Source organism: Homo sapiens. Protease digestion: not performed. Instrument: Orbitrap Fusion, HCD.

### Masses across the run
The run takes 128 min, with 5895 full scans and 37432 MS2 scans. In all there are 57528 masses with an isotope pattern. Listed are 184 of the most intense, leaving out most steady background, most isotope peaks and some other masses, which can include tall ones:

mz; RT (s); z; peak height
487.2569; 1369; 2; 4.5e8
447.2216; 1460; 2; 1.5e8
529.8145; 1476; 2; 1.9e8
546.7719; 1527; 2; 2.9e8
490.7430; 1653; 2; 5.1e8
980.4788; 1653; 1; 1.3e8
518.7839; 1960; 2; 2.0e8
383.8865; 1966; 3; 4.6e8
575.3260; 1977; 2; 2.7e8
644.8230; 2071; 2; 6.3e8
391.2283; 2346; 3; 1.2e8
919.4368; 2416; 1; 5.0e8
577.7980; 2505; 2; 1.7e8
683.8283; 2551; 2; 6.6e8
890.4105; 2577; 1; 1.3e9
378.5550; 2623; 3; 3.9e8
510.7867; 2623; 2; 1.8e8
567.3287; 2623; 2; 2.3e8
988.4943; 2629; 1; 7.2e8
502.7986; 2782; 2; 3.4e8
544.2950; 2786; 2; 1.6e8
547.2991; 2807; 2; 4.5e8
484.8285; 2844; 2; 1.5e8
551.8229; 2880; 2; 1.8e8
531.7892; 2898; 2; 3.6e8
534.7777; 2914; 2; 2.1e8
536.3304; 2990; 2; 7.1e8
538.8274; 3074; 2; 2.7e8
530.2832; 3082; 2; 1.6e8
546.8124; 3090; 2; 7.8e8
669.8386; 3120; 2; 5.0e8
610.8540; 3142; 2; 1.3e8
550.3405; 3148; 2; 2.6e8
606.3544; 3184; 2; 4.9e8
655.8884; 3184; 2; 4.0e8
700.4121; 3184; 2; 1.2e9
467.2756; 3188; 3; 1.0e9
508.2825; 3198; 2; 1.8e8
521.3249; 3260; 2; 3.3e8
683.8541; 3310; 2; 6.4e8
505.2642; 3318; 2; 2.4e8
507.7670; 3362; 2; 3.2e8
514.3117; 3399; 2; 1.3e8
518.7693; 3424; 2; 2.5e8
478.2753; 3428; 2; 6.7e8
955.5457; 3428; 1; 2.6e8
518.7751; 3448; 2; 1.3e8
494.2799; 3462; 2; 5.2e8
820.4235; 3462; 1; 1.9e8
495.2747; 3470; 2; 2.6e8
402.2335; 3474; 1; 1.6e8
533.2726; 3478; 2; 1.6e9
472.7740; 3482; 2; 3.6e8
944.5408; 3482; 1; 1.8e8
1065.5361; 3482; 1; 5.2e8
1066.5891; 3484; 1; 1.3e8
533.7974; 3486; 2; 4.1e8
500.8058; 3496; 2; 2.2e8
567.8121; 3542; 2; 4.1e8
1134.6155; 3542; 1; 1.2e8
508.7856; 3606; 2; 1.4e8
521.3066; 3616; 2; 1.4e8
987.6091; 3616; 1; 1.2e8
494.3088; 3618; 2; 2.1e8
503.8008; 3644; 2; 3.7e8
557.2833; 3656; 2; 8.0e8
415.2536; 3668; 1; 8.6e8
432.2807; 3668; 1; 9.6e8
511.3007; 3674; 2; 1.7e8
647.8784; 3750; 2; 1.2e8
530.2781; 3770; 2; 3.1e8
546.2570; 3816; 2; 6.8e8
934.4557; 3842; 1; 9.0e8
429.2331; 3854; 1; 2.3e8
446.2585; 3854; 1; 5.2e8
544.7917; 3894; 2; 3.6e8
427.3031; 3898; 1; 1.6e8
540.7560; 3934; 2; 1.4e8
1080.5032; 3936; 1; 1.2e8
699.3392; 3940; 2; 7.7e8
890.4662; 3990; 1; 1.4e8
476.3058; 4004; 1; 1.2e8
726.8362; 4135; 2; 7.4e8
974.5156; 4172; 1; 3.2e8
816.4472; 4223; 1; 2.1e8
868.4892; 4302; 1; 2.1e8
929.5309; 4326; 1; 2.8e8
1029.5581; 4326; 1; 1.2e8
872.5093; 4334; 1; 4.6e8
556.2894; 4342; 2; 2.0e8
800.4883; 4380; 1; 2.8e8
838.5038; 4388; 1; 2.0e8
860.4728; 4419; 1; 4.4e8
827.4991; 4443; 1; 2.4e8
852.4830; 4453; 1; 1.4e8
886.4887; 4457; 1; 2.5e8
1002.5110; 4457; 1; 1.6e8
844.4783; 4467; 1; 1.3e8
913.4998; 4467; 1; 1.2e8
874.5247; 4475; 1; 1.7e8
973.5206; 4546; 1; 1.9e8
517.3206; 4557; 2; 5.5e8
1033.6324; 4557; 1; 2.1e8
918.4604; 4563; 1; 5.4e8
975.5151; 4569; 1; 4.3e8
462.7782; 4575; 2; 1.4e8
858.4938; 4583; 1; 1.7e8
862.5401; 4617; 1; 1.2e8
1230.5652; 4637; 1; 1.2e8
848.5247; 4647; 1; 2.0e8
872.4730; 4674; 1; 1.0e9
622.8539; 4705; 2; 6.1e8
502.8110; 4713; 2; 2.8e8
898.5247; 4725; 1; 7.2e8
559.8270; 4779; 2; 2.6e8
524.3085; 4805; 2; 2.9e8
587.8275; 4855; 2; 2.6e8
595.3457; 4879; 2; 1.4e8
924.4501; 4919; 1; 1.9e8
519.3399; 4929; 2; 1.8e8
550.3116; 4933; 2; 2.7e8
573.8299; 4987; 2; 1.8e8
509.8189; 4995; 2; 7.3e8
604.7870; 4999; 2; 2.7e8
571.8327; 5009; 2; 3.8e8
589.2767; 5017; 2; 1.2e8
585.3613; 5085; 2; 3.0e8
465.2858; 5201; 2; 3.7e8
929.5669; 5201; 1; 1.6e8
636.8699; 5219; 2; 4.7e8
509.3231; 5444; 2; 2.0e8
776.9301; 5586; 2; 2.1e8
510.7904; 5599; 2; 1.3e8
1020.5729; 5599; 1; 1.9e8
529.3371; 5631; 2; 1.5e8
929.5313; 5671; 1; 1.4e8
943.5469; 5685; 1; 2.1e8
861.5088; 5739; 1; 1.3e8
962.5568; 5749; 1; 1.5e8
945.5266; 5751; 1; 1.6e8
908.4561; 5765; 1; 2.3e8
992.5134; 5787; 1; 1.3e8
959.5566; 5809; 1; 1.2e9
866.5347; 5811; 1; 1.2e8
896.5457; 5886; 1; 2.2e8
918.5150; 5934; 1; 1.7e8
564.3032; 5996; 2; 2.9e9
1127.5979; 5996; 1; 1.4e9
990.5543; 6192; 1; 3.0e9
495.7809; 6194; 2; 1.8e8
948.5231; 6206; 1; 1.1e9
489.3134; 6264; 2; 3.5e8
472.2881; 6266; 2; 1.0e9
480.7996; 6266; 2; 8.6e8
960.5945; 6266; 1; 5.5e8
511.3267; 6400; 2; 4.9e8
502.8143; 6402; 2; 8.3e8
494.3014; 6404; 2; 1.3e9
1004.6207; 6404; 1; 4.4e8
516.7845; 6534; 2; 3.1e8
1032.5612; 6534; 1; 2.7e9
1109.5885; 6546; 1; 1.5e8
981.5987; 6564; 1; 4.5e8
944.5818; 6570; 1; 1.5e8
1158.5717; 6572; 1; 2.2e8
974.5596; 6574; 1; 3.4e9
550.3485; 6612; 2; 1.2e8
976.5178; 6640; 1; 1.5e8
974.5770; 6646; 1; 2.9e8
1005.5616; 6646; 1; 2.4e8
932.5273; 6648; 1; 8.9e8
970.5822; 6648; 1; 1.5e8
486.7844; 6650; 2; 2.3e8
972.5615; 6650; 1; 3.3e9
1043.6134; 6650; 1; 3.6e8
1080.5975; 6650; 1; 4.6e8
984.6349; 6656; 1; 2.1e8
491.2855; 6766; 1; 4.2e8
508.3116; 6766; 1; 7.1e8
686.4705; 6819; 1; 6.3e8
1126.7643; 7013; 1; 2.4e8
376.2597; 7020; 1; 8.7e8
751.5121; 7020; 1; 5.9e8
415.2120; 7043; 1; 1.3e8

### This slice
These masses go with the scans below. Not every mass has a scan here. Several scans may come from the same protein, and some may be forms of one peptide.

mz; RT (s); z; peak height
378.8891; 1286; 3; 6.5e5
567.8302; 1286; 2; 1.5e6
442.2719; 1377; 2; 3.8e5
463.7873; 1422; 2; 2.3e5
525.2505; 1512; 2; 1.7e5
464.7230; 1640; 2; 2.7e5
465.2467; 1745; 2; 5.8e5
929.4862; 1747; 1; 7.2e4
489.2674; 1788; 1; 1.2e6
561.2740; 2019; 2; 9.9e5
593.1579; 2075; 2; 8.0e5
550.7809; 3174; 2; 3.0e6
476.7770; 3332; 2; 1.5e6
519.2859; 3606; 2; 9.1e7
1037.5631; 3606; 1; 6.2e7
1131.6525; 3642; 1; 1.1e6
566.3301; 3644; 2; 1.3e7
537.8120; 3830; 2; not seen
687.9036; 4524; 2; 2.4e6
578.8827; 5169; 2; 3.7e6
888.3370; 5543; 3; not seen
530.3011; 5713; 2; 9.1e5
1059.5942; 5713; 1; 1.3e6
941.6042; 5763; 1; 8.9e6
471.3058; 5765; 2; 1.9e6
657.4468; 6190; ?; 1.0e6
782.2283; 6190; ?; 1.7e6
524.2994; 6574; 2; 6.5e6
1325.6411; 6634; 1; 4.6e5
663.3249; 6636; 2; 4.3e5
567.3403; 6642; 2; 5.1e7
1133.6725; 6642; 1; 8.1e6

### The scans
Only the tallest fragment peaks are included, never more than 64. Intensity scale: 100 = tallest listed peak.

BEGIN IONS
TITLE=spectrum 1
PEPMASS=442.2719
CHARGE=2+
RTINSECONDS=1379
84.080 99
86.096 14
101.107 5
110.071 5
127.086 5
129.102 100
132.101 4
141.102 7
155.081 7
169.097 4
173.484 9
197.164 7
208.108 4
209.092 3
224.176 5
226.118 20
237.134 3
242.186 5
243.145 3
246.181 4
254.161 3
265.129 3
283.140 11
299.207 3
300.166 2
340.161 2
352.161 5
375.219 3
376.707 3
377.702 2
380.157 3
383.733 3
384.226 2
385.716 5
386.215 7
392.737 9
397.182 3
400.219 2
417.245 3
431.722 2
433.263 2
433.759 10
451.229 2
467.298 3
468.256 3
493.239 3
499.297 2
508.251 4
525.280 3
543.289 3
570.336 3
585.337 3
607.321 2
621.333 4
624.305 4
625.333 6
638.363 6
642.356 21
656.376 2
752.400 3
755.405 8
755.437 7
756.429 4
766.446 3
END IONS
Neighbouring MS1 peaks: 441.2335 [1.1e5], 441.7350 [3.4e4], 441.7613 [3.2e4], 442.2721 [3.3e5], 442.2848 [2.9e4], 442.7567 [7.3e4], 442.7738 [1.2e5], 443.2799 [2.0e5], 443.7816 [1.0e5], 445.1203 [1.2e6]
Sequences that fit: {"KLGPAGNKV": "very strong, 99%"}
From: Protein kinase C alpha type (PRKCA, P17252)
Peak identities:
m/z 246.181: y2
m/z 417.245: y4
m/z 585.337: y6
m/z 642.356: y7
m/z 755.437: y8
m/z 242.186: b2
m/z 299.207: b3
m/z 467.298: b5
m/z 638.363: b7
m/z 766.446: b8
m/z 383.733: b8^2
m/z 400.219: y4-NH3
m/z 625.333: y7-NH3
m/z 224.176: b2-H2O
m/z 621.333: b7-NH3
m/z 375.219: b8-NH3^2
m/z 101.107: a1
m/z 433.263: precursor-H2O^2
m/z 433.759: precursor-NH3^2
m/z 226.118: int. GPA
m/z 283.140: int. GPAG
m/z 300.166: int. GNK
m/z 340.161: int. PAGN
m/z 468.256: int. PAGNK
m/z 84.080: immonium K-NH3
m/z 86.096: immonium L/I

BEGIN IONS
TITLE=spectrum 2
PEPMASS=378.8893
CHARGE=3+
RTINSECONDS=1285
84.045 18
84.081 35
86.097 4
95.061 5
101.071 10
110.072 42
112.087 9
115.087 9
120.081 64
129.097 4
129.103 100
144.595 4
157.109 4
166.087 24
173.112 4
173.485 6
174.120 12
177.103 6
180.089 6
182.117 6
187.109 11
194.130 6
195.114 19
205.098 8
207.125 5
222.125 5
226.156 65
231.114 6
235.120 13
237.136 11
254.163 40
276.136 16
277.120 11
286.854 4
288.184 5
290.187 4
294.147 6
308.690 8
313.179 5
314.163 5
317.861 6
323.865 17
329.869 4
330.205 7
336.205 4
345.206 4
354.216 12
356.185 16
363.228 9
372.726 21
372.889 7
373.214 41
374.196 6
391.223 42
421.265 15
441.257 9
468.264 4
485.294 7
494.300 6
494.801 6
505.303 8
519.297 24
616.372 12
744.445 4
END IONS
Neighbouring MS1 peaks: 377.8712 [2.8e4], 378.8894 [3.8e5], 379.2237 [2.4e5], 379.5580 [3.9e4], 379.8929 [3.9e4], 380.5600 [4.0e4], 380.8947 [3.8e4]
Sequences that fit: {"RPHPKPKQF": "very strong, 99%"}
From: Antiviral innate immune response receptor RIG-I (RIGI, O95786)
Peak identities:
m/z 166.087: y1
m/z 294.147: y2
m/z 519.297: y4
m/z 744.445: y6
m/z 372.726: y6^2
m/z 441.257: y7^2
m/z 254.163: b2
m/z 391.223: b3
m/z 616.372: b5
m/z 308.690: b5^2
m/z 421.265: b7^2
m/z 485.294: b8^2
m/z 276.136: y2-H2O
m/z 277.120: y2-NH3
m/z 237.136: b2-NH3
m/z 374.196: b3-NH3
m/z 187.109: b3-H2O^2
m/z 363.228: a3
m/z 372.889: precursor-H2O^3
m/z 373.214: precursor-NH3^3
m/z 207.125: int. PH-CO
m/z 226.156: int. PK
m/z 235.120: int. PH
m/z 354.216: int. PKQ
m/z 84.045: immonium Q-NH3
m/z 84.081: immonium K-NH3
m/z 101.071: immonium Q
m/z 110.072: immonium H
m/z 112.087: immonium R-NH3
m/z 120.081: immonium F

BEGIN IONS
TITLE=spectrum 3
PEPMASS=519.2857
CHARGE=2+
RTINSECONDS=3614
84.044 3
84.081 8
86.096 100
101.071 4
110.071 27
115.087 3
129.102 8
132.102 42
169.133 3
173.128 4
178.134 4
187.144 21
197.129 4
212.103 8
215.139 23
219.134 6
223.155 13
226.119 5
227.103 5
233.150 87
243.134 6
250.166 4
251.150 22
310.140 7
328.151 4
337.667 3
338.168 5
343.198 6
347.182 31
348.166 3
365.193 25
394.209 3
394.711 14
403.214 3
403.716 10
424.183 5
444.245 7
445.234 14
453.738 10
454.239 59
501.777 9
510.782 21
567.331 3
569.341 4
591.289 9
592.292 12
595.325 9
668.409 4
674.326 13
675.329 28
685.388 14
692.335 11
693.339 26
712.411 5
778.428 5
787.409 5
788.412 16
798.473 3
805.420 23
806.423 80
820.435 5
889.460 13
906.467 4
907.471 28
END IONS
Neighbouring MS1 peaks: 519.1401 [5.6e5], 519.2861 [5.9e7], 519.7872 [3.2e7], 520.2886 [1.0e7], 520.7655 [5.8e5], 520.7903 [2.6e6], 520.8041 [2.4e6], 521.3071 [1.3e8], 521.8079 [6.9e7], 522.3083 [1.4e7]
Sequences that fit: {"HLNPETITI": "very strong, 99%"}
From: Antiviral innate immune response receptor RIG-I (RIGI, O95786)
Peak identities:
m/z 132.102: y1
m/z 233.150: y2
m/z 251.150: b2
m/z 365.193: b3
m/z 591.289: b5
m/z 692.335: b6
m/z 805.420: b7
m/z 403.214: b7^2
m/z 906.467: b8
m/z 453.738: b8^2
m/z 215.139: y2-H2O
m/z 347.182: b3-H2O
m/z 348.166: b3-NH3
m/z 674.326: b6-H2O
m/z 337.667: b6-H2O^2
m/z 394.209: b7-H2O^2
m/z 223.155: a2
m/z 212.103: int. NP
m/z 227.103: int. PE
m/z 310.140: int. PET-H2O
m/z 328.151: int. PET
m/z 84.044: immonium E-H2O
m/z 86.096: immonium L/I
m/z 110.071: immonium H

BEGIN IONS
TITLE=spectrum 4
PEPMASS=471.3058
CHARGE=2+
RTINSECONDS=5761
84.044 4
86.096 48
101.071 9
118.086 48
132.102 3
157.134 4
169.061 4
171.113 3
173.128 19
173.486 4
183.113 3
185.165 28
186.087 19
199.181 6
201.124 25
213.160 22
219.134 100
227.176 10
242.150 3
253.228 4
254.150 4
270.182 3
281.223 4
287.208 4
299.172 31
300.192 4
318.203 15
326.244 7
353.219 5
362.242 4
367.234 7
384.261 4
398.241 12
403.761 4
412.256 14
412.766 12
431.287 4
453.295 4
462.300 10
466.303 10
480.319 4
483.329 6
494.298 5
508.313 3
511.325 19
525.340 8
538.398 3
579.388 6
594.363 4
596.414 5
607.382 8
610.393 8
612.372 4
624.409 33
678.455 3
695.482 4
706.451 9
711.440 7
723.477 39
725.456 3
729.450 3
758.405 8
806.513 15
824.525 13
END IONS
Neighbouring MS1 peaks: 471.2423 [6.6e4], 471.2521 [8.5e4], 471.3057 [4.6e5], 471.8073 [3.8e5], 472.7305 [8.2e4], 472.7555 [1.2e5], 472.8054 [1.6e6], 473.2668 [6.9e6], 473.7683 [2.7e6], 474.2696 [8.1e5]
Sequences that fit: {"VLGQLLVTV": "very strong, 99%"}
From: Reduced folate transporter (SLC19A1, P41440)
Peak identities:
m/z 118.086: y1
m/z 219.134: y2
m/z 318.203: y3
m/z 431.287: y4
m/z 729.450: y7
m/z 213.160: b2
m/z 270.182: b3
m/z 398.241: b4
m/z 511.325: b5
m/z 624.409: b6
m/z 723.477: b7
m/z 824.525: b8
m/z 201.124: y2-H2O
m/z 300.192: y3-H2O
m/z 711.440: y7-H2O
m/z 494.298: b5-NH3
m/z 607.382: b6-NH3
m/z 706.451: b7-NH3
m/z 806.513: b8-H2O
m/z 185.165: a2
m/z 483.329: a5
m/z 596.414: a6
m/z 695.482: a7
m/z 462.300: precursor-H2O^2
m/z 171.113: int. LG
m/z 186.087: int. GQ
m/z 199.181: int. LL-CO
m/z 227.176: int. LL
m/z 242.150: int. QL
m/z 299.172: int. LGQ
m/z 326.244: int. LLV
m/z 412.256: int. LGQL
m/z 84.044: immonium Q-NH3
m/z 86.096: immonium L/I
m/z 101.071: immonium Q

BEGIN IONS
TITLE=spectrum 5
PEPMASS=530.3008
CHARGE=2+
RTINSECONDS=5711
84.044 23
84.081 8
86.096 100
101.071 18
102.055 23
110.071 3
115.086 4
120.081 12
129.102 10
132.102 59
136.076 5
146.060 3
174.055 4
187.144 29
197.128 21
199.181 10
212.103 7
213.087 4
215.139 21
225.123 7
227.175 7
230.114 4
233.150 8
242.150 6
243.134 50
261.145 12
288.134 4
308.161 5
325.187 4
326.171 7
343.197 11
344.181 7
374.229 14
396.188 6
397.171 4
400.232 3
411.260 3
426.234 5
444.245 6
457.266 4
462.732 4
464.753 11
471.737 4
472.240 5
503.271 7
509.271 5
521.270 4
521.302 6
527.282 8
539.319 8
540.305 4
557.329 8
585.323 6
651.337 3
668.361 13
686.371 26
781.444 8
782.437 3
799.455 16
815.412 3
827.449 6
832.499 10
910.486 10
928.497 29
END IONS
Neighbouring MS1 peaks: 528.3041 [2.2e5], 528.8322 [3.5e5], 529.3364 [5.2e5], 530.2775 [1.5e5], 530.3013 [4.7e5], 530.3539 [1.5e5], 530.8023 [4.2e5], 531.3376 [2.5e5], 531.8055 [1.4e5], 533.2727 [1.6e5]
Sequences that fit: {"TLQTLEIEL": "very strong, 99%"}
From: Keratin, type I cytoskeletal 27 (KRT27, Q7Z3Y8) (or a close relative), a common contaminant
Peak identities:
m/z 132.102: y1
m/z 261.145: y2
m/z 374.229: y3
m/z 503.271: y4
m/z 215.139: b2
m/z 343.197: b3
m/z 444.245: b4
m/z 557.329: b5
m/z 686.371: b6
m/z 799.455: b7
m/z 928.497: b8
m/z 243.134: y2-H2O
m/z 827.449: y7-H2O
m/z 197.128: b2-H2O
m/z 325.187: b3-H2O
m/z 326.171: b3-NH3
m/z 426.234: b4-H2O
m/z 539.319: b5-H2O
m/z 540.305: b5-NH3
m/z 668.361: b6-H2O
m/z 781.444: b7-H2O
m/z 782.437: b7-NH3
m/z 910.486: b8-H2O
m/z 187.144: a2
m/z 212.103: int. QT-H2O
m/z 230.114: int. QT
m/z 242.150: int. LQ
m/z 344.181: int. TLE
m/z 457.266: int. TLEI
m/z 472.240: int. QTLE
m/z 84.044: immonium E-H2O
m/z 86.096: immonium L/I
m/z 101.071: immonium Q
m/z 102.055: immonium E

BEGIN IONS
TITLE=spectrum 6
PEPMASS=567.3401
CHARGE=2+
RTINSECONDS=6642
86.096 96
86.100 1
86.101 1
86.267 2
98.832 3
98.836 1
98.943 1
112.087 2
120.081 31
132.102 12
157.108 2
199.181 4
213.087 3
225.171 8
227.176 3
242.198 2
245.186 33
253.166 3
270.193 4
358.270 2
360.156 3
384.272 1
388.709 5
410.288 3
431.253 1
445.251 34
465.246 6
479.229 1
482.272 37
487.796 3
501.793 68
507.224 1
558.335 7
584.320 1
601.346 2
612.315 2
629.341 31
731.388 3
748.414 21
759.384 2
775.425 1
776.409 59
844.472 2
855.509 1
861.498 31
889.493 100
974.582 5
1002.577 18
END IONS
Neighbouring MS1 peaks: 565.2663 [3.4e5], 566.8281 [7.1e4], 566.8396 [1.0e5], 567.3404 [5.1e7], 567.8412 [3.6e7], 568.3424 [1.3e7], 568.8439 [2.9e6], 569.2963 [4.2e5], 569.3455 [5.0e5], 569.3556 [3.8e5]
Sequences that fit: {"RLPDFFLLL": "very strong, 99%"}
From: Junctional adhesion molecule C (JAM3, Q9BX67)
Peak identities:
m/z 132.102: y1
m/z 245.186: y2
m/z 358.270: y3
m/z 270.193: b2
m/z 482.272: b4
m/z 629.341: b5
m/z 776.409: b6
m/z 388.709: b6^2
m/z 889.493: b7
m/z 445.251: b7^2
m/z 1002.577: b8
m/z 501.793: b8^2
m/z 227.176: y2-H2O
m/z 253.166: b2-NH3
m/z 465.246: b4-NH3
m/z 612.315: b5-NH3
m/z 759.384: b6-NH3
m/z 242.198: a2
m/z 601.346: a5
m/z 748.414: a6
m/z 861.498: a7
m/z 974.582: a8
m/z 558.335: precursor-H2O^2
m/z 213.087: int. PD
m/z 360.156: int. PDF
m/z 507.224: int. PDFF
m/z 86.096: immonium L/I
m/z 112.087: immonium R-NH3
m/z 120.081: immonium F

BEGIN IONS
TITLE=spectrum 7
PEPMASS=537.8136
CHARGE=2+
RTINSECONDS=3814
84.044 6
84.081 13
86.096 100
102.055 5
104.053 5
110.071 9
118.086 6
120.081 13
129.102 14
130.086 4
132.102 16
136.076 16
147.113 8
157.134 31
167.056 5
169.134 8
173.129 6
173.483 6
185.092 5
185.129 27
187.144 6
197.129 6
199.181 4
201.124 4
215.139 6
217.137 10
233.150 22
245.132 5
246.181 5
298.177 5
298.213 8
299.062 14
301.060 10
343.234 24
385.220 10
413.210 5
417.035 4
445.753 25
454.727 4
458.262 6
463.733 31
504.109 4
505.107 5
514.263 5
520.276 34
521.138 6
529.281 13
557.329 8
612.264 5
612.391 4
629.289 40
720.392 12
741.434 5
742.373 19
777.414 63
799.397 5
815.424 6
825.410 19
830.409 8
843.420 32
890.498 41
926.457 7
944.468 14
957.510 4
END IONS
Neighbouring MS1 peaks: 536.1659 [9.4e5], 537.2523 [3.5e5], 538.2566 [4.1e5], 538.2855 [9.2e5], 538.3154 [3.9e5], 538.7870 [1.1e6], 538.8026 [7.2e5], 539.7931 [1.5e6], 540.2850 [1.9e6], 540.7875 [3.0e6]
Sequences that fit: {"ALIGYVDPVK": "very strong, 99%"}
From: Calcium-independent phospholipase A2-gamma (PNPLA8, Q9NP80)
Peak identities:
m/z 147.113: y1
m/z 246.181: y2
m/z 343.234: y3
m/z 458.262: y4
m/z 557.329: y5
m/z 720.392: y6
m/z 777.414: y7
m/z 890.498: y8
m/z 445.753: y8^2
m/z 185.129: b2
m/z 298.213: b3
m/z 129.102: y1-H2O
m/z 130.086: y1-NH3
m/z 157.134: a2
m/z 169.134: int. PV-CO
m/z 197.129: int. PV
m/z 84.081: immonium K-NH3
m/z 86.096: immonium L/I
m/z 136.076: immonium Y
Likely co-fragmented peptide: RLDEDLTTL (2+), giving y1 132.102, y2 233.150, b3 385.220, b4 514.263, b5 629.289, b6 742.373, b7 843.420, b8 944.468

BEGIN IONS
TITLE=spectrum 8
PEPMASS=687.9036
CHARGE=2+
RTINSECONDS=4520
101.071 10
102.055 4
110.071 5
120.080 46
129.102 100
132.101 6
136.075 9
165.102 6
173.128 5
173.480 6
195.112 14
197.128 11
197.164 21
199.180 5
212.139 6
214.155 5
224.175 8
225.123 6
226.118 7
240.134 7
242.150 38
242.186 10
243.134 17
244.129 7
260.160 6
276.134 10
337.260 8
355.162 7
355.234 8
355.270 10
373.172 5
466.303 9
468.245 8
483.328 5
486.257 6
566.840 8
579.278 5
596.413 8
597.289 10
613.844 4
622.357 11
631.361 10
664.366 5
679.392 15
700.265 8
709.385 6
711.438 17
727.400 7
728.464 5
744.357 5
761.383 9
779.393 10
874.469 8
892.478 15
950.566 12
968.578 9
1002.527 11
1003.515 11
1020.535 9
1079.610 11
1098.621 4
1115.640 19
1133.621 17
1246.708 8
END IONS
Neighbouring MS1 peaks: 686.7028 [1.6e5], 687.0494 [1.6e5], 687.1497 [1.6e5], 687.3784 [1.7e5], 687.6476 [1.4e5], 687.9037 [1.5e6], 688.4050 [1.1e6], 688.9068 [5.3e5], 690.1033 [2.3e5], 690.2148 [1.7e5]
Sequences that fit: {"KLLQLDKEFQL": "very strong, 99%"}
From: tRNA (cytidine(32)/guanosine(34)-2'-O)-methyltransferase (FTSJ1, Q9UET6)
Peak identities:
m/z 132.101: y1
m/z 260.160: y2
m/z 664.366: y5
m/z 779.393: y6
m/z 892.478: y7
m/z 1020.535: y8
m/z 1133.621: y9
m/z 1246.708: y10
m/z 242.186: b2
m/z 355.270: b3
m/z 483.328: b4
m/z 596.413: b5
m/z 711.438: b6
m/z 968.578: b8
m/z 1115.640: b9
m/z 622.357: b10^2
m/z 242.150: y2-H2O
m/z 243.134: y2-NH3
m/z 761.383: y6-H2O
m/z 874.469: y7-H2O
m/z 1002.527: y8-H2O
m/z 1003.515: y8-NH3
m/z 224.175: b2-H2O
m/z 337.260: b3-H2O
m/z 466.303: b4-NH3
m/z 950.566: b8-H2O
m/z 1098.621: b9-NH3
m/z 613.844: b10-NH3^2
m/z 679.392: precursor-NH3^2
m/z 244.129: int. DK
m/z 276.134: int. FQ
m/z 355.162: int. DKE-H2O
m/z 355.234: int. LLQ
m/z 373.172: int. DKE
m/z 486.257: int. LDKE
m/z 101.071: immonium Q
m/z 102.055: immonium E
m/z 120.080: immonium F

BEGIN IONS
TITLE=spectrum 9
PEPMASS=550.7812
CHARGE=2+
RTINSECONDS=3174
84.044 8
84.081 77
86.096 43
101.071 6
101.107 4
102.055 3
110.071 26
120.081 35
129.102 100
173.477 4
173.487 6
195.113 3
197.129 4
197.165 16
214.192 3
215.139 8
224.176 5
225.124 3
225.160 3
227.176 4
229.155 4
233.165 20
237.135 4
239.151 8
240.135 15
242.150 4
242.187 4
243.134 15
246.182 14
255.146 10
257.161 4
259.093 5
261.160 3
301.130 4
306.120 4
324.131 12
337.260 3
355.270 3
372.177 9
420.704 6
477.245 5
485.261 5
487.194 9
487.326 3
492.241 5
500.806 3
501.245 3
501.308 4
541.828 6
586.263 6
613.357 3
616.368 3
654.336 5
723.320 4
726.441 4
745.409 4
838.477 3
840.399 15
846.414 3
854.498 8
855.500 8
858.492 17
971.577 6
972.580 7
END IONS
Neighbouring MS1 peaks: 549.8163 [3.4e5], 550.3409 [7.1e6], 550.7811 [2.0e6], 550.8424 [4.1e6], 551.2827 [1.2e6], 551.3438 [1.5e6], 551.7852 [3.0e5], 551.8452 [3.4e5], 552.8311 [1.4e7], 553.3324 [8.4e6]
Sequences that fit: {"FIGEHYVHV": "very strong, 99%"}
From: Hepatocyte growth factor receptor (MET, P08581)
Peak identities:
m/z 255.146: y2
m/z 654.336: y5
m/z 840.399: y7
m/z 420.704: y7^2
m/z 477.245: y8^2
m/z 261.160: b2
m/z 846.414: b7
m/z 492.241: b8^2
m/z 237.135: y2-H2O
m/z 233.165: a2
m/z 306.120: int. GEH-H2O
m/z 324.131: int. GEH
m/z 487.194: int. GEHY
m/z 84.044: immonium E-H2O
m/z 86.096: immonium L/I
m/z 102.055: immonium E
m/z 110.071: immonium H
m/z 120.081: immonium F
Likely co-fragmented peptide: KILEELQKV (2+), giving b2 242.187, y2 246.182, b3 355.270, y4 487.326, b5 613.357, y5 616.368, b6 726.441, y6 745.409, b7 854.498, y7 858.492, y8 971.577

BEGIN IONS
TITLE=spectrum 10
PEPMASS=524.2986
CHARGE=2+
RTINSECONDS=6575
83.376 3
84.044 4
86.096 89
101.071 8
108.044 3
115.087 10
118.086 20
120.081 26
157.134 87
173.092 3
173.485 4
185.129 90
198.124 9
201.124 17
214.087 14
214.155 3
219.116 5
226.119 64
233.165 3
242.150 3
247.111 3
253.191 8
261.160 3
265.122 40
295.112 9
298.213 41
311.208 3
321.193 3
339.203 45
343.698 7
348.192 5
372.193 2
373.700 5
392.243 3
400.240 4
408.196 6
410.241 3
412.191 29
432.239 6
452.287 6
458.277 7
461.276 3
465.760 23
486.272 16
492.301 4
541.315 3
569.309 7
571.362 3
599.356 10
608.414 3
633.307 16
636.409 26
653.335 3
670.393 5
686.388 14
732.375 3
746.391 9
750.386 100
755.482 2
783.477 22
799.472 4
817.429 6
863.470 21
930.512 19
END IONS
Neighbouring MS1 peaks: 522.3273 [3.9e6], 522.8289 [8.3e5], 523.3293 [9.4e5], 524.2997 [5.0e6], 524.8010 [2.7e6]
Sequences that fit: {"AILPQLFM[+15.9949]V": "very strong, 99%"}
From: ER lumen protein-retaining receptor 1 (KDELR1, P24390)
Peak identities:
m/z 118.086: y1
m/z 265.122: y2
m/z 412.191: y3
m/z 653.335: y5
m/z 750.386: y6
m/z 863.470: y7
m/z 185.129: b2
m/z 298.213: b3
m/z 636.409: b6
m/z 783.477: b7
m/z 930.512: b8
m/z 201.124: y2-CH4SO
m/z 247.111: y2-H2O
m/z 348.192: y3-CH4SO
m/z 461.276: y4-CH4SO
m/z 686.388: y6-CH4SO
m/z 799.472: y7-CH4SO
m/z 157.134: a2
m/z 608.414: a6
m/z 755.482: a7
m/z 492.301: precursor-CH4SO^2
m/z 198.124: int. PQ-CO
m/z 214.155: int. QL-CO
m/z 226.119: int. PQ
m/z 233.165: int. LF-CO
m/z 242.150: int. QL
m/z 261.160: int. LF
m/z 295.112: int. FM[+15.9949]
m/z 339.203: int. LPQ
m/z 408.196: int. LFM[+15.9949]
m/z 452.287: int. ILPQ
m/z 486.272: int. PQLF
m/z 633.307: int. PQLFM[+15.9949]
m/z 84.044: immonium Q-NH3
m/z 86.096: immonium L/I
m/z 101.071: immonium Q
m/z 120.081: immonium F

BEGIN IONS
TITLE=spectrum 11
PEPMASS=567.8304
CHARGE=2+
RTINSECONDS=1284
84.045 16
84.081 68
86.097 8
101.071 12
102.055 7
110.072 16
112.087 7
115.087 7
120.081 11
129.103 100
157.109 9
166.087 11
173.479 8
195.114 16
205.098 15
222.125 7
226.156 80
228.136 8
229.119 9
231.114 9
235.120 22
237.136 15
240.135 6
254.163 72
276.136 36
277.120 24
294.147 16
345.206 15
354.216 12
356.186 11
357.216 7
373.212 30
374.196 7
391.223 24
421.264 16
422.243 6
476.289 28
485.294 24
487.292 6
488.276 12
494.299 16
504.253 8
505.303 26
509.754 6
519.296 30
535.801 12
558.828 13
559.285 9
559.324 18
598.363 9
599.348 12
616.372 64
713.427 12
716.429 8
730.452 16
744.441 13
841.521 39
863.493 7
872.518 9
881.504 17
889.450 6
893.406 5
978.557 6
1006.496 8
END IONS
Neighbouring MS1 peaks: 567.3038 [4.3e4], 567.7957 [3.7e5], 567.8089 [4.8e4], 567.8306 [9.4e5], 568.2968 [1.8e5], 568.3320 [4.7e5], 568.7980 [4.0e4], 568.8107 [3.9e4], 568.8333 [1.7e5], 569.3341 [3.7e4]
Same neutral mass as scan 2, in a different charge state and at about the same time. The peaks in common include scan 2's b3, b5, b7^2, b8^2, y1, y2, y4 and y6.
Sequences that fit: {"RPHPKPKQF": "very strong, 99%"}
From: Antiviral innate immune response receptor RIG-I (RIGI, O95786)
Peak identities:
m/z 166.087: y1
m/z 294.147: y2
m/z 422.243: y3
m/z 519.296: y4
m/z 744.441: y6
m/z 881.504: y7
m/z 978.557: y8
m/z 254.163: b2
m/z 391.223: b3
m/z 488.276: b4
m/z 616.372: b5
m/z 713.427: b6
m/z 357.216: b6^2
m/z 841.521: b7
m/z 421.264: b7^2
m/z 485.294: b8^2
m/z 276.136: y2-H2O
m/z 277.120: y2-NH3
m/z 237.136: b2-NH3
m/z 373.212: b3-H2O
m/z 374.196: b3-NH3
m/z 598.363: b5-H2O
m/z 599.348: b5-NH3
m/z 476.289: b8-H2O^2
m/z 558.828: precursor-H2O^2
m/z 559.324: precursor-NH3^2
m/z 226.156: int. PK
m/z 235.120: int. PH
m/z 354.216: int. PKQ
m/z 84.045: immonium Q-NH3
m/z 84.081: immonium K-NH3
m/z 101.071: immonium Q
m/z 110.072: immonium H
m/z 112.087: immonium R-NH3
m/z 120.081: immonium F

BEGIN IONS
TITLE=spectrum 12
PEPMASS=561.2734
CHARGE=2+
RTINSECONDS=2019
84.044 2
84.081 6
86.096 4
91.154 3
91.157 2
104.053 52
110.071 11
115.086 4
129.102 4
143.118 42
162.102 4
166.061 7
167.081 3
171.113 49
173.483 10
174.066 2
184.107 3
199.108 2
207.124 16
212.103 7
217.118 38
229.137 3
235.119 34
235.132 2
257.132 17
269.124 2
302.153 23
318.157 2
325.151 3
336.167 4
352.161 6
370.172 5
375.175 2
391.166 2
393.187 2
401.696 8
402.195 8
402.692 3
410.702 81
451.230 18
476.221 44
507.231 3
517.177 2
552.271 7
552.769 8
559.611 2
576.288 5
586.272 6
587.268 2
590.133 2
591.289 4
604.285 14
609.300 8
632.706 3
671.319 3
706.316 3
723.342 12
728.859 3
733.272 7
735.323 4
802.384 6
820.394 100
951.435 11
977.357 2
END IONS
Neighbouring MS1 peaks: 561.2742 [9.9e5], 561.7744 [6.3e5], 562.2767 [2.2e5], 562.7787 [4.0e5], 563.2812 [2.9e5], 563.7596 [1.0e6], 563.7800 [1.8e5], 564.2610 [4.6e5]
Sequences that fit: {"AVMPNGTPHPT": "very strong, 99%"}
From: KH domain-containing RNA-binding protein QKI (QKI, Q96PU8)
Peak identities:
m/z 217.118: y2
m/z 451.230: y4
m/z 609.300: y6
m/z 723.342: y7
m/z 820.394: y8
m/z 410.702: y8^2
m/z 951.435: y9
m/z 476.221: y9^2
m/z 171.113: b2
m/z 302.153: b3
m/z 671.319: b7
m/z 199.108: y2-H2O
m/z 336.167: y3-H2O
m/z 591.289: y6-H2O
m/z 706.316: y7-NH3
m/z 802.384: y8-H2O
m/z 401.696: y8-H2O^2
m/z 143.118: a2
m/z 184.107: int. PN-CO
m/z 207.124: int. PH-CO
m/z 212.103: int. PN
m/z 235.119: int. PH
m/z 269.124: int. PNG
m/z 370.172: int. PNGT
m/z 393.187: int. GTPH
m/z 604.285: int. PNGTPH
m/z 104.053: immonium M
m/z 110.071: immonium H
m/z 402.195: y8-H2O^2 iso1

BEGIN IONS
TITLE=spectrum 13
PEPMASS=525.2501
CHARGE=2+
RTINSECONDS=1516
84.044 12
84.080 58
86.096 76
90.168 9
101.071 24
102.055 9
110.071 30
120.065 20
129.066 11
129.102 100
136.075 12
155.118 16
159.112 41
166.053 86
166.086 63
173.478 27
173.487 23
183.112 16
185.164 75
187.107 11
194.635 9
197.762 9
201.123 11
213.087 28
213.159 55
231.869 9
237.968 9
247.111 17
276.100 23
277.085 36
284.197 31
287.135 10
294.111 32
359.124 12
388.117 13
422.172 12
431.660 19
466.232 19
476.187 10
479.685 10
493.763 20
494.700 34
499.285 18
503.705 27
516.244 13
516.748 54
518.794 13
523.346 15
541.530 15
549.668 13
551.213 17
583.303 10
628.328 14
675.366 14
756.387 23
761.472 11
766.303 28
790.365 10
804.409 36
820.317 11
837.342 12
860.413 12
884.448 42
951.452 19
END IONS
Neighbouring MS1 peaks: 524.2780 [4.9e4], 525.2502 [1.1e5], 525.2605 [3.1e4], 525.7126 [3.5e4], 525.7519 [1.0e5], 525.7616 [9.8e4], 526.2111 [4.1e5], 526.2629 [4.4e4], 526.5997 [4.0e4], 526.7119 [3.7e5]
Sequences that fit: {"VLASQEQQM[+15.9949]": "very strong, 99%"}
From: GA-binding protein alpha chain (GABPA, Q06546)
Peak identities:
m/z 166.053: y1
m/z 294.111: y2
m/z 422.172: y3
m/z 551.213: y4
m/z 766.303: y6
m/z 837.342: y7
m/z 213.159: b2
m/z 284.197: b3
m/z 499.285: b5
m/z 628.328: b6
m/z 756.387: b7
m/z 884.448: b8
m/z 276.100: y2-H2O
m/z 277.085: y2-NH3
m/z 820.317: y7-NH3
m/z 185.164: a2
m/z 516.244: precursor-H2O^2
m/z 287.135: int. ASQ
m/z 84.044: immonium E-H2O
m/z 86.096: immonium L/I
m/z 101.071: immonium Q
m/z 102.055: immonium E

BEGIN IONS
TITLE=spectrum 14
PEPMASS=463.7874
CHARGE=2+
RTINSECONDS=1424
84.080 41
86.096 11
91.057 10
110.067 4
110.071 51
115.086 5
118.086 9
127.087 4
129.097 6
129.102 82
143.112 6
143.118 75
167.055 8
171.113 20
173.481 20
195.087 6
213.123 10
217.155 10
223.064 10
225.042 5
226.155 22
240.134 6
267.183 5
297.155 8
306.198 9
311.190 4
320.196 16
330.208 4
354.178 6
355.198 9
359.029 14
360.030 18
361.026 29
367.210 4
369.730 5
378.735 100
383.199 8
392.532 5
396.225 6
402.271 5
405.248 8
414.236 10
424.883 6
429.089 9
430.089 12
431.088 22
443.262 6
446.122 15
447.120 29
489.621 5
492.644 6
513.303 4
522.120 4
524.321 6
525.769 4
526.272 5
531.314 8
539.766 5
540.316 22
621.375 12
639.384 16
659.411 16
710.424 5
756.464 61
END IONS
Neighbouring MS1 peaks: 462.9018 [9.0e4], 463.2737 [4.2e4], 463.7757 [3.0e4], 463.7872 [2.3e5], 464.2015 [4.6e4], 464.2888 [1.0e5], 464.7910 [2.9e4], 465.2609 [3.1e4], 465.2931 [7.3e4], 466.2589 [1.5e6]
Sequences that fit: {"AVPKEGKVV": "very strong, 99%"}
From: Histone-binding protein RBBP4 (RBBP4, Q09028)
Peak identities:
m/z 118.086: y1
m/z 217.155: y2
m/z 402.271: y4
m/z 531.314: y5
m/z 659.411: y6
m/z 330.208: y6^2
m/z 756.464: y7
m/z 378.735: y7^2
m/z 171.113: b2
m/z 710.424: b7
m/z 405.248: b8^2
m/z 513.303: y5-H2O
m/z 369.730: y7-H2O^2
m/z 143.118: a2
m/z 355.198: int. PKE
m/z 414.236: int. EGKV
m/z 443.262: int. KEGK
m/z 540.316: int. PKEGK
m/z 639.384: int. PKEGKV
m/z 84.080: immonium K-NH3

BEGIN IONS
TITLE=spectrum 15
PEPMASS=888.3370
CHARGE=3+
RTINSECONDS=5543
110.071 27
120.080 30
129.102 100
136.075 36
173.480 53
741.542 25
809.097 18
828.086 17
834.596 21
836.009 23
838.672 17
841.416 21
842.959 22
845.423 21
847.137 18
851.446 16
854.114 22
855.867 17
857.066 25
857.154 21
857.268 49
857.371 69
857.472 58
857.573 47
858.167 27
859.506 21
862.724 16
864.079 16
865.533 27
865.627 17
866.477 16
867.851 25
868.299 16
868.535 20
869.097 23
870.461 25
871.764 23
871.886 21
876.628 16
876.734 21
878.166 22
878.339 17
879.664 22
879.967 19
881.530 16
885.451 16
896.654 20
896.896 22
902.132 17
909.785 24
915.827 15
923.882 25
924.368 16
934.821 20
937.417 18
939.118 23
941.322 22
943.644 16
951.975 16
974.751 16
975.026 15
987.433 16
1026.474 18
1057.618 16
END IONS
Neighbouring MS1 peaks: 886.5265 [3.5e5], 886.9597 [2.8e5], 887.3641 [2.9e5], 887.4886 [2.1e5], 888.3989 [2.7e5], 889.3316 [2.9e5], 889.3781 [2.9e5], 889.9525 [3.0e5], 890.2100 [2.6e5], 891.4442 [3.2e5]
Sequences that fit: unassigned

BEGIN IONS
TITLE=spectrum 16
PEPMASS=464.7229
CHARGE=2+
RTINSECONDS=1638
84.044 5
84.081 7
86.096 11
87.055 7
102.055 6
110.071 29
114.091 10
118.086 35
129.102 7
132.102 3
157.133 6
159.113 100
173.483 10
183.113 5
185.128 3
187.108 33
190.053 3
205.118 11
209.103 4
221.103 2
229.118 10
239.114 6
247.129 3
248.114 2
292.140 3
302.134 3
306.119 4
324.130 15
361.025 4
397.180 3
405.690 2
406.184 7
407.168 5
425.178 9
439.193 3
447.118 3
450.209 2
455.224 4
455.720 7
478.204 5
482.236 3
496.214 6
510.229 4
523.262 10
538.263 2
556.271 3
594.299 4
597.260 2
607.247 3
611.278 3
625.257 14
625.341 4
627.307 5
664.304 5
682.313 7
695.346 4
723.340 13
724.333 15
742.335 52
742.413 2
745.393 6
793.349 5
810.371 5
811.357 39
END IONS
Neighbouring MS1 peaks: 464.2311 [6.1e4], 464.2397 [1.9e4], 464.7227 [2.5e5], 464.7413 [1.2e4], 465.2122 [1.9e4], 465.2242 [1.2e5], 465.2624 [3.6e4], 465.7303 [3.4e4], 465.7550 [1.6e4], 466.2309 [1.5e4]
Sequences that fit: {"SVDAHTAEV": "very strong, 99%"}
From: Histone-binding protein RBBP4 (RBBP4, Q09028)
Peak identities:
m/z 118.086: y1
m/z 247.129: y2
m/z 556.271: y5
m/z 627.307: y6
m/z 742.335: y7
m/z 187.108: b2
m/z 302.134: b3
m/z 510.229: b5
m/z 611.278: b6
m/z 682.313: b7
m/z 811.357: b8
m/z 406.184: b8^2
m/z 229.118: y2-H2O
m/z 538.263: y5-H2O
m/z 664.304: b7-H2O
m/z 793.349: b8-H2O
m/z 397.180: b8-H2O^2
m/z 159.113: a2
m/z 482.236: a5
m/z 455.720: precursor-H2O^2
m/z 209.103: int. AH
m/z 221.103: int. HT-H2O
m/z 239.114: int. HT
m/z 324.130: int. DAH
m/z 425.178: int. DAHT
m/z 439.193: int. HTAE
m/z 84.044: immonium E-H2O
m/z 102.055: immonium E
m/z 110.071: immonium H

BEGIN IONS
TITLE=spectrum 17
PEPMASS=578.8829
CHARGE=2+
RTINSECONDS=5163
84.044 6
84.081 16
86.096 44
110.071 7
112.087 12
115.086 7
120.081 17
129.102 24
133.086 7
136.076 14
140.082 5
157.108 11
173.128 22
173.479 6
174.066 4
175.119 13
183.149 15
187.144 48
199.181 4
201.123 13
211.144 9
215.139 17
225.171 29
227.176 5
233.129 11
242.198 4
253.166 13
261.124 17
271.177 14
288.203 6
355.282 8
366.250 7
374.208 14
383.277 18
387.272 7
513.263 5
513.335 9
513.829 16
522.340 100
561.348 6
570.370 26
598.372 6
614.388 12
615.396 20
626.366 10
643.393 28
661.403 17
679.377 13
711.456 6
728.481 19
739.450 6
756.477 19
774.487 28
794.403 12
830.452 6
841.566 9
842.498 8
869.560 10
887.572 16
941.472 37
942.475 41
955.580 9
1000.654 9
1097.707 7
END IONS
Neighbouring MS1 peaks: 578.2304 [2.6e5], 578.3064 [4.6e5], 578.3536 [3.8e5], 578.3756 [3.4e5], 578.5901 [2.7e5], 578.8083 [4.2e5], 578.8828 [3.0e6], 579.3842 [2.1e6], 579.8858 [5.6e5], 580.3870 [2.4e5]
Sequences that fit: {"RIIPYLLRL": "very strong, 99%"}
From: Calcium-independent phospholipase A2-gamma (PNPLA8, Q9NP80)
Peak identities:
m/z 288.203: y2
m/z 774.487: y6
m/z 887.572: y7
m/z 1000.654: y8
m/z 383.277: b3
m/z 643.393: b5
m/z 756.477: b6
m/z 869.560: b7
m/z 513.335: b8^2
m/z 271.177: y2-NH3
m/z 253.166: b2-NH3
m/z 366.250: b3-NH3
m/z 626.366: b5-NH3
m/z 739.450: b6-NH3
m/z 242.198: a2
m/z 355.282: a3
m/z 615.396: a5
m/z 728.481: a6
m/z 841.566: a7
m/z 570.370: precursor-NH3^2
m/z 374.208: int. IPY
m/z 86.096: immonium L/I
m/z 112.087: immonium R-NH3
m/z 136.076: immonium Y
Likely co-fragmented peptide: TLFDYEVRL (2+), giving b2 215.139, y3 387.272, y5 679.377, y6 794.403, y7 941.472

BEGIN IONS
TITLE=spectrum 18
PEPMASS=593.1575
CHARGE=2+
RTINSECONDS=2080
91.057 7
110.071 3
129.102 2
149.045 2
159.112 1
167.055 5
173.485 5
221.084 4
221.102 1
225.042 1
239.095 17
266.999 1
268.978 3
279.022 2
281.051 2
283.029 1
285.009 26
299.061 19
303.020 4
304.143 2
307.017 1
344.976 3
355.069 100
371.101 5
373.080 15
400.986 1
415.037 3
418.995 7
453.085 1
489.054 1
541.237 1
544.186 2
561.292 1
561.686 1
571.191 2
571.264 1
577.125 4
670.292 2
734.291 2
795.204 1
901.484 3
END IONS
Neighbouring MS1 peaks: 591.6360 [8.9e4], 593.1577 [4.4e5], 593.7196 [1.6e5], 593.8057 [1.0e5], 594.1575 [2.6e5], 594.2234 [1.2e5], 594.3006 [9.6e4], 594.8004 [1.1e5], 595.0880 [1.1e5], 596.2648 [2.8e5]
Sequences that fit: not identified

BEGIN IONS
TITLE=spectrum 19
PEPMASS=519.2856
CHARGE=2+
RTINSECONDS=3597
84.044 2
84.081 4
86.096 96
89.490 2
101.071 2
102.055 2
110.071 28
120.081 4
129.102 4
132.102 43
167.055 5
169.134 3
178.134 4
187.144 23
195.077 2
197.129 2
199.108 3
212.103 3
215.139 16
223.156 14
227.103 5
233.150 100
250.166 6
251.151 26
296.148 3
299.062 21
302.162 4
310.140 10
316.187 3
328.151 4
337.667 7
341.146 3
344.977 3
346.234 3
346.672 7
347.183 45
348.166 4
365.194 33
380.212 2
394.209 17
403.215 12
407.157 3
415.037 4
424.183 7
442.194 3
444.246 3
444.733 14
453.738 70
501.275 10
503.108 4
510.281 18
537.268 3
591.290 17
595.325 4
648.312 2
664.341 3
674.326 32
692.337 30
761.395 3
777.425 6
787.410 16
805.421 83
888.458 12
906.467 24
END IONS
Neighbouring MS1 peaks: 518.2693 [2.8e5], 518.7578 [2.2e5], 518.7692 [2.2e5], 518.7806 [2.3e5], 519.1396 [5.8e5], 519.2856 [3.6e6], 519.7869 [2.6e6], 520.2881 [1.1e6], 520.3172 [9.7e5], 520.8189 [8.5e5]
The same precursor as scan 3 and at about the same time. Shared peaks include scan 3's b5, b6, b7, b7^2, b8, b8^2, y1 and y2.
Sequences that fit: {"HLNPETITI": "very strong, 99%"}
From: Antiviral innate immune response receptor RIG-I (RIGI, O95786)
Peak identities:
m/z 132.102: y1
m/z 233.150: y2
m/z 346.234: y3
m/z 251.151: b2
m/z 365.194: b3
m/z 591.290: b5
m/z 296.148: b5^2
m/z 692.337: b6
m/z 346.672: b6^2
m/z 805.421: b7
m/z 403.215: b7^2
m/z 906.467: b8
m/z 453.738: b8^2
m/z 215.139: y2-H2O
m/z 347.183: b3-H2O
m/z 348.166: b3-NH3
m/z 674.326: b6-H2O
m/z 337.667: b6-H2O^2
m/z 394.209: b7-H2O^2
m/z 888.458: b8-H2O
m/z 444.733: b8-H2O^2
m/z 223.156: a2
m/z 664.341: a6
m/z 777.425: a7
m/z 510.281: precursor-H2O^2
m/z 199.108: int. PE-CO
m/z 212.103: int. NP
m/z 227.103: int. PE
m/z 310.140: int. PET-H2O
m/z 316.187: int. TIT
m/z 328.151: int. PET
m/z 341.146: int. NPE
m/z 442.194: int. NPET
m/z 84.044: immonium E-H2O
m/z 86.096: immonium L/I
m/z 102.055: immonium E
m/z 110.071: immonium H

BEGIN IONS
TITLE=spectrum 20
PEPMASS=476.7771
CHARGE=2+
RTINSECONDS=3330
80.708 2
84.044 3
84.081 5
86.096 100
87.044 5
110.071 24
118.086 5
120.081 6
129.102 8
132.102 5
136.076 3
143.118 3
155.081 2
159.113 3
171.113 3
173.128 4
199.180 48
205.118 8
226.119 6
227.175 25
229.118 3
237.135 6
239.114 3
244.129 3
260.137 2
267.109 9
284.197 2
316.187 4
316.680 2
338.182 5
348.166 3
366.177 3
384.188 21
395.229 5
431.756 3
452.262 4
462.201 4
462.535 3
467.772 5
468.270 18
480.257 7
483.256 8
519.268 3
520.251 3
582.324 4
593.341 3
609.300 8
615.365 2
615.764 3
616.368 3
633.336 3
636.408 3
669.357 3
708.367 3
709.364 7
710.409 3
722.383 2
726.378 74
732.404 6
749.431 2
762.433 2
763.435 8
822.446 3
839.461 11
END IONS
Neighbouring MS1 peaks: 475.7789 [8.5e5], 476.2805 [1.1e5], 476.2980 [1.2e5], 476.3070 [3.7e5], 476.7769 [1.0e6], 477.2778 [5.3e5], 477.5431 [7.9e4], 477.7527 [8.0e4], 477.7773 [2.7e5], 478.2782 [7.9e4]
Sequences that fit: {"LLGSVVHEV": "very strong, 99%"}
From: Transport and Golgi organization protein 6 homolog (TANGO6, Q9C0B7)
Peak identities:
m/z 118.086: y1
m/z 384.188: y3
m/z 483.256: y4
m/z 582.324: y5
m/z 669.357: y6
m/z 726.378: y7
m/z 839.461: y8
m/z 227.175: b2
m/z 284.197: b3
m/z 229.118: y2-H2O
m/z 366.177: y3-H2O
m/z 708.367: y7-H2O
m/z 199.180: a2
m/z 467.772: precursor-H2O^2
m/z 143.118: int. LG-CO
m/z 171.113: int. LG
m/z 226.119: int. GSV-H2O
m/z 237.135: int. VH
m/z 239.114: int. HE-CO
m/z 244.129: int. GSV
m/z 267.109: int. HE
m/z 84.044: immonium E-H2O
m/z 86.096: immonium L/I
m/z 110.071: immonium H

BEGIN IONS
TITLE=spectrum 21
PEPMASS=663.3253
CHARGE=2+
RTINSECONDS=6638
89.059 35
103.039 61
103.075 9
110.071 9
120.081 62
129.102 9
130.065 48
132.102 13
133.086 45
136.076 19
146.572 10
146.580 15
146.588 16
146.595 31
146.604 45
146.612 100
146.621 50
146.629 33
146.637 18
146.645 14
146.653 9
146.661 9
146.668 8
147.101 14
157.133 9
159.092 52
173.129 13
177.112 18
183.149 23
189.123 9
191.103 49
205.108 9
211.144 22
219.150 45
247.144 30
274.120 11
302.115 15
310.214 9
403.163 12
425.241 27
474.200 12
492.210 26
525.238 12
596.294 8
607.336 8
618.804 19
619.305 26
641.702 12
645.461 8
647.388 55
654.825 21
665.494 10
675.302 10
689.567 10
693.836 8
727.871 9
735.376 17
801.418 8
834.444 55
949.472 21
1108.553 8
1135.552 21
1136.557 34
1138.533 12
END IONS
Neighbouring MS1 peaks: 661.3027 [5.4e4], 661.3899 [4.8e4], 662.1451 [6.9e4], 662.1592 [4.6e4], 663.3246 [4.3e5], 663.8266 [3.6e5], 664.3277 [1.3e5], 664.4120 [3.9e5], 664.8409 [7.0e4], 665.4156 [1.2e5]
Sequences that fit: {"FVYDPLVDWTA": "very strong, 99%"}
From: Serine/threonine-protein kinase SMG1 (SMG1, Q96Q15)
Peak identities:
m/z 191.103: y2
m/z 492.210: y4
m/z 801.418: y7
m/z 247.144: b2
m/z 525.238: b4
m/z 735.376: b6
m/z 834.444: b7
m/z 949.472: b8
m/z 1135.552: b9
m/z 474.200: y4-H2O
m/z 219.150: a2
m/z 310.214: int. PLV
m/z 403.163: int. DWT
m/z 425.241: int. DPLV
m/z 120.081: immonium F
m/z 136.076: immonium Y
m/z 159.092: immonium W

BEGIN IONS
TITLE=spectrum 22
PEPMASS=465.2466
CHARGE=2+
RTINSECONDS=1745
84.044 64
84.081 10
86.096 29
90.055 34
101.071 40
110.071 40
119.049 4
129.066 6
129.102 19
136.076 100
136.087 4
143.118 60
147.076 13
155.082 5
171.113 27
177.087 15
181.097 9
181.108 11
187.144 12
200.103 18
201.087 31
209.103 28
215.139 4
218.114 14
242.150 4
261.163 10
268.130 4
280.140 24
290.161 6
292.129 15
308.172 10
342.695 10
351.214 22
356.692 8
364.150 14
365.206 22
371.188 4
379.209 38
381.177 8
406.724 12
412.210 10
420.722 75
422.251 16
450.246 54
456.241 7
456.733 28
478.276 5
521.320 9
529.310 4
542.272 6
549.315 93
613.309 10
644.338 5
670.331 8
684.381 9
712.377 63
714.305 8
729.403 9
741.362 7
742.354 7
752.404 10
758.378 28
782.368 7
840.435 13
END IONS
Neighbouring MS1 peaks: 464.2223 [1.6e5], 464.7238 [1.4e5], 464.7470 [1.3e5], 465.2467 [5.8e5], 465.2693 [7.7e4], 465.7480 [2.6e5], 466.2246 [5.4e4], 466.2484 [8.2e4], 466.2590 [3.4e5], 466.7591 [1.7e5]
Sequences that fit: {"AVAHAVYQA": "very strong, 99%"}
From: Serine/threonine-protein kinase SMG1 (SMG1, Q96Q15)
Peak identities:
m/z 90.055: y1
m/z 218.114: y2
m/z 381.177: y3
m/z 171.113: b2
m/z 242.150: b3
m/z 379.209: b4
m/z 450.246: b5
m/z 549.315: b6
m/z 712.377: b7
m/z 356.692: b7^2
m/z 840.435: b8
m/z 420.722: b8^2
m/z 200.103: y2-H2O
m/z 201.087: y2-NH3
m/z 364.150: y3-NH3
m/z 742.354: y7-NH3
m/z 412.210: b8-NH3^2
m/z 143.118: a2
m/z 351.214: a4
m/z 422.251: a5
m/z 521.320: a6
m/z 684.381: a7
m/z 456.241: precursor-H2O^2
m/z 456.733: precursor-NH3^2
m/z 181.108: int. AH-CO
m/z 209.103: int. AH
m/z 280.140: int. AHA
m/z 292.129: int. YQ
m/z 308.172: int. VAH
m/z 84.044: immonium Q-NH3
m/z 101.071: immonium Q
m/z 110.071: immonium H
m/z 136.076: immonium Y

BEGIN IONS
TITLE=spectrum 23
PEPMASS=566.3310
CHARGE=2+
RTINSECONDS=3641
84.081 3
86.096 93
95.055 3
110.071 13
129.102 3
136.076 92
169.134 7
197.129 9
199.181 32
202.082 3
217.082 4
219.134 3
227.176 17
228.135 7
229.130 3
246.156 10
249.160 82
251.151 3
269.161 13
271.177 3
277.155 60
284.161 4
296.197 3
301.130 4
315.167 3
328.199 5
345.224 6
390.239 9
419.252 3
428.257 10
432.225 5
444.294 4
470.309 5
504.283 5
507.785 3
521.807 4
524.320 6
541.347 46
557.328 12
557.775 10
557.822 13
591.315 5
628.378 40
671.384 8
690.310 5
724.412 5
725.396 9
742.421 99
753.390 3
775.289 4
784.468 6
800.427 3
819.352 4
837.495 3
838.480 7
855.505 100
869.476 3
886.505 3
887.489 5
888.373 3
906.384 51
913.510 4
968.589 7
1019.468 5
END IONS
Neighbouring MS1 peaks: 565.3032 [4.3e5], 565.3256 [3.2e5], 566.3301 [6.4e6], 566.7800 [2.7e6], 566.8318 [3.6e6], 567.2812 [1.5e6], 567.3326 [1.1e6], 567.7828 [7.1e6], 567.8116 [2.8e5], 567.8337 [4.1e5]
Sequences that fit: {"YLINSPVVRA": "very strong, 99%"}
From: Isoleucine--tRNA ligase, cytoplasmic (IARS1, P41252)
Peak identities:
m/z 246.156: y2
m/z 345.224: y3
m/z 444.294: y4
m/z 541.347: y5
m/z 271.177: y5^2
m/z 628.378: y6
m/z 742.421: y7
m/z 855.505: y8
m/z 428.257: y8^2
m/z 968.589: y9
m/z 277.155: b2
m/z 390.239: b3
m/z 504.283: b4
m/z 591.315: b5
m/z 886.505: b8
m/z 521.807: b9^2
m/z 229.130: y2-NH3
m/z 328.199: y3-NH3
m/z 524.320: y5-NH3
m/z 724.412: y7-H2O
m/z 725.396: y7-NH3
m/z 837.495: y8-H2O
m/z 838.480: y8-NH3
m/z 419.252: y8-H2O^2
m/z 869.476: b8-NH3
m/z 249.160: a2
m/z 557.328: precursor-H2O^2
m/z 557.822: precursor-NH3^2
m/z 169.134: int. PV-CO
m/z 197.129: int. PV
m/z 202.082: int. NS
m/z 228.135: int. IN
m/z 284.161: int. SPV
m/z 296.197: int. PVV
m/z 315.167: int. INS
m/z 86.096: immonium L/I
m/z 136.076: immonium Y
Likely co-fragmented peptide: LLSEEEYHL (2+), giving b2 227.176, y2 269.161, y3 432.225, y5 690.310, y6 819.352, y7 906.384, y8 1019.468

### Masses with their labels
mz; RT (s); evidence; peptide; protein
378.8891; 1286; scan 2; RPHPKPKQF; RIGI
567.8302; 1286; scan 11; RPHPKPKQF; RIGI
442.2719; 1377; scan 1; KLGPAGNKV; PRKCA
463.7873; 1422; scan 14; AVPKEGKVV; RBBP4
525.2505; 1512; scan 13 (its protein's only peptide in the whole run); VLASQEQQM[+15.9949]; GABPA (rests on one peptide)
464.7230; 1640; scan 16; SVDAHTAEV; RBBP4
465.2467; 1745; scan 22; AVAHAVYQA; SMG1
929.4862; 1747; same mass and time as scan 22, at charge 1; AVAHAVYQA; SMG1
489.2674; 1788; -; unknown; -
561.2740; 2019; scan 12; AVMPNGTPHPT; QKI
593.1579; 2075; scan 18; unknown; -
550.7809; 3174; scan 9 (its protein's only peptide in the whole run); FIGEHYVHV; MET (rests on one peptide)
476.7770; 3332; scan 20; LLGSVVHEV; TANGO6
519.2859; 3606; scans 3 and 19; HLNPETITI; RIGI
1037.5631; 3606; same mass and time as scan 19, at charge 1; HLNPETITI; RIGI
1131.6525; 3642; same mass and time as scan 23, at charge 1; YLINSPVVRA; IARS1
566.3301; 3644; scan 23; YLINSPVVRA; IARS1
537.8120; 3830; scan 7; ALIGYVDPVK; PNPLA8
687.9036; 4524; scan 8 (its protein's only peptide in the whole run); KLLQLDKEFQL; FTSJ1 (rests on one peptide)
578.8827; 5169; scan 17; RIIPYLLRL; PNPLA8
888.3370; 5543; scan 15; unknown; -
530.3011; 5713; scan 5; TLQTLEIEL; KRT27 (or a close relative), a contaminant
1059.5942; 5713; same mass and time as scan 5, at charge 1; TLQTLEIEL; KRT27 (or a close relative), a contaminant
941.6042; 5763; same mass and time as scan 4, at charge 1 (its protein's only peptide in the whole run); VLGQLLVTV; SLC19A1 (rests on one peptide)
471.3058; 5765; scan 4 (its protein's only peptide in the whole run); VLGQLLVTV; SLC19A1 (rests on one peptide)
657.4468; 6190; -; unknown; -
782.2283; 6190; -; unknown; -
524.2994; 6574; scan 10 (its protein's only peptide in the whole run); AILPQLFM[+15.9949]V; KDELR1 (rests on one peptide)
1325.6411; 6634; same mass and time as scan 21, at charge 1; FVYDPLVDWTA; SMG1
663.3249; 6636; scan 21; FVYDPLVDWTA; SMG1
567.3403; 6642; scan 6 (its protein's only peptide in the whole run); RLPDFFLLL; JAM3 (rests on one peptide)
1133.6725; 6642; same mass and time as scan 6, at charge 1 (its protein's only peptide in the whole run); RLPDFFLLL; JAM3 (rests on one peptide)

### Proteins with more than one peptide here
- Scans 2, 3, 11 and 19: 2 peptides of Antiviral innate immune response receptor RIG-I (RIGI, O95786). These scans cover residues 623-631 and 845-853 of its 925 residues.
- Scans 7 and 17: 2 peptides of Calcium-independent phospholipase A2-gamma (PNPLA8, Q9NP80). These scans cover residues 404-412 and 429-438 of its 782 residues.
- Scans 14 and 16: 2 peptides of Histone-binding protein RBBP4 (RBBP4, Q09028). These scans cover residues 209-217 and 268-276 of its 425 residues.
- Scans 21 and 22: 2 peptides of Serine/threonine-protein kinase SMG1 (SMG1, Q96Q15). These scans cover residues 543-551 and 2417-2427 of its 3661 residues.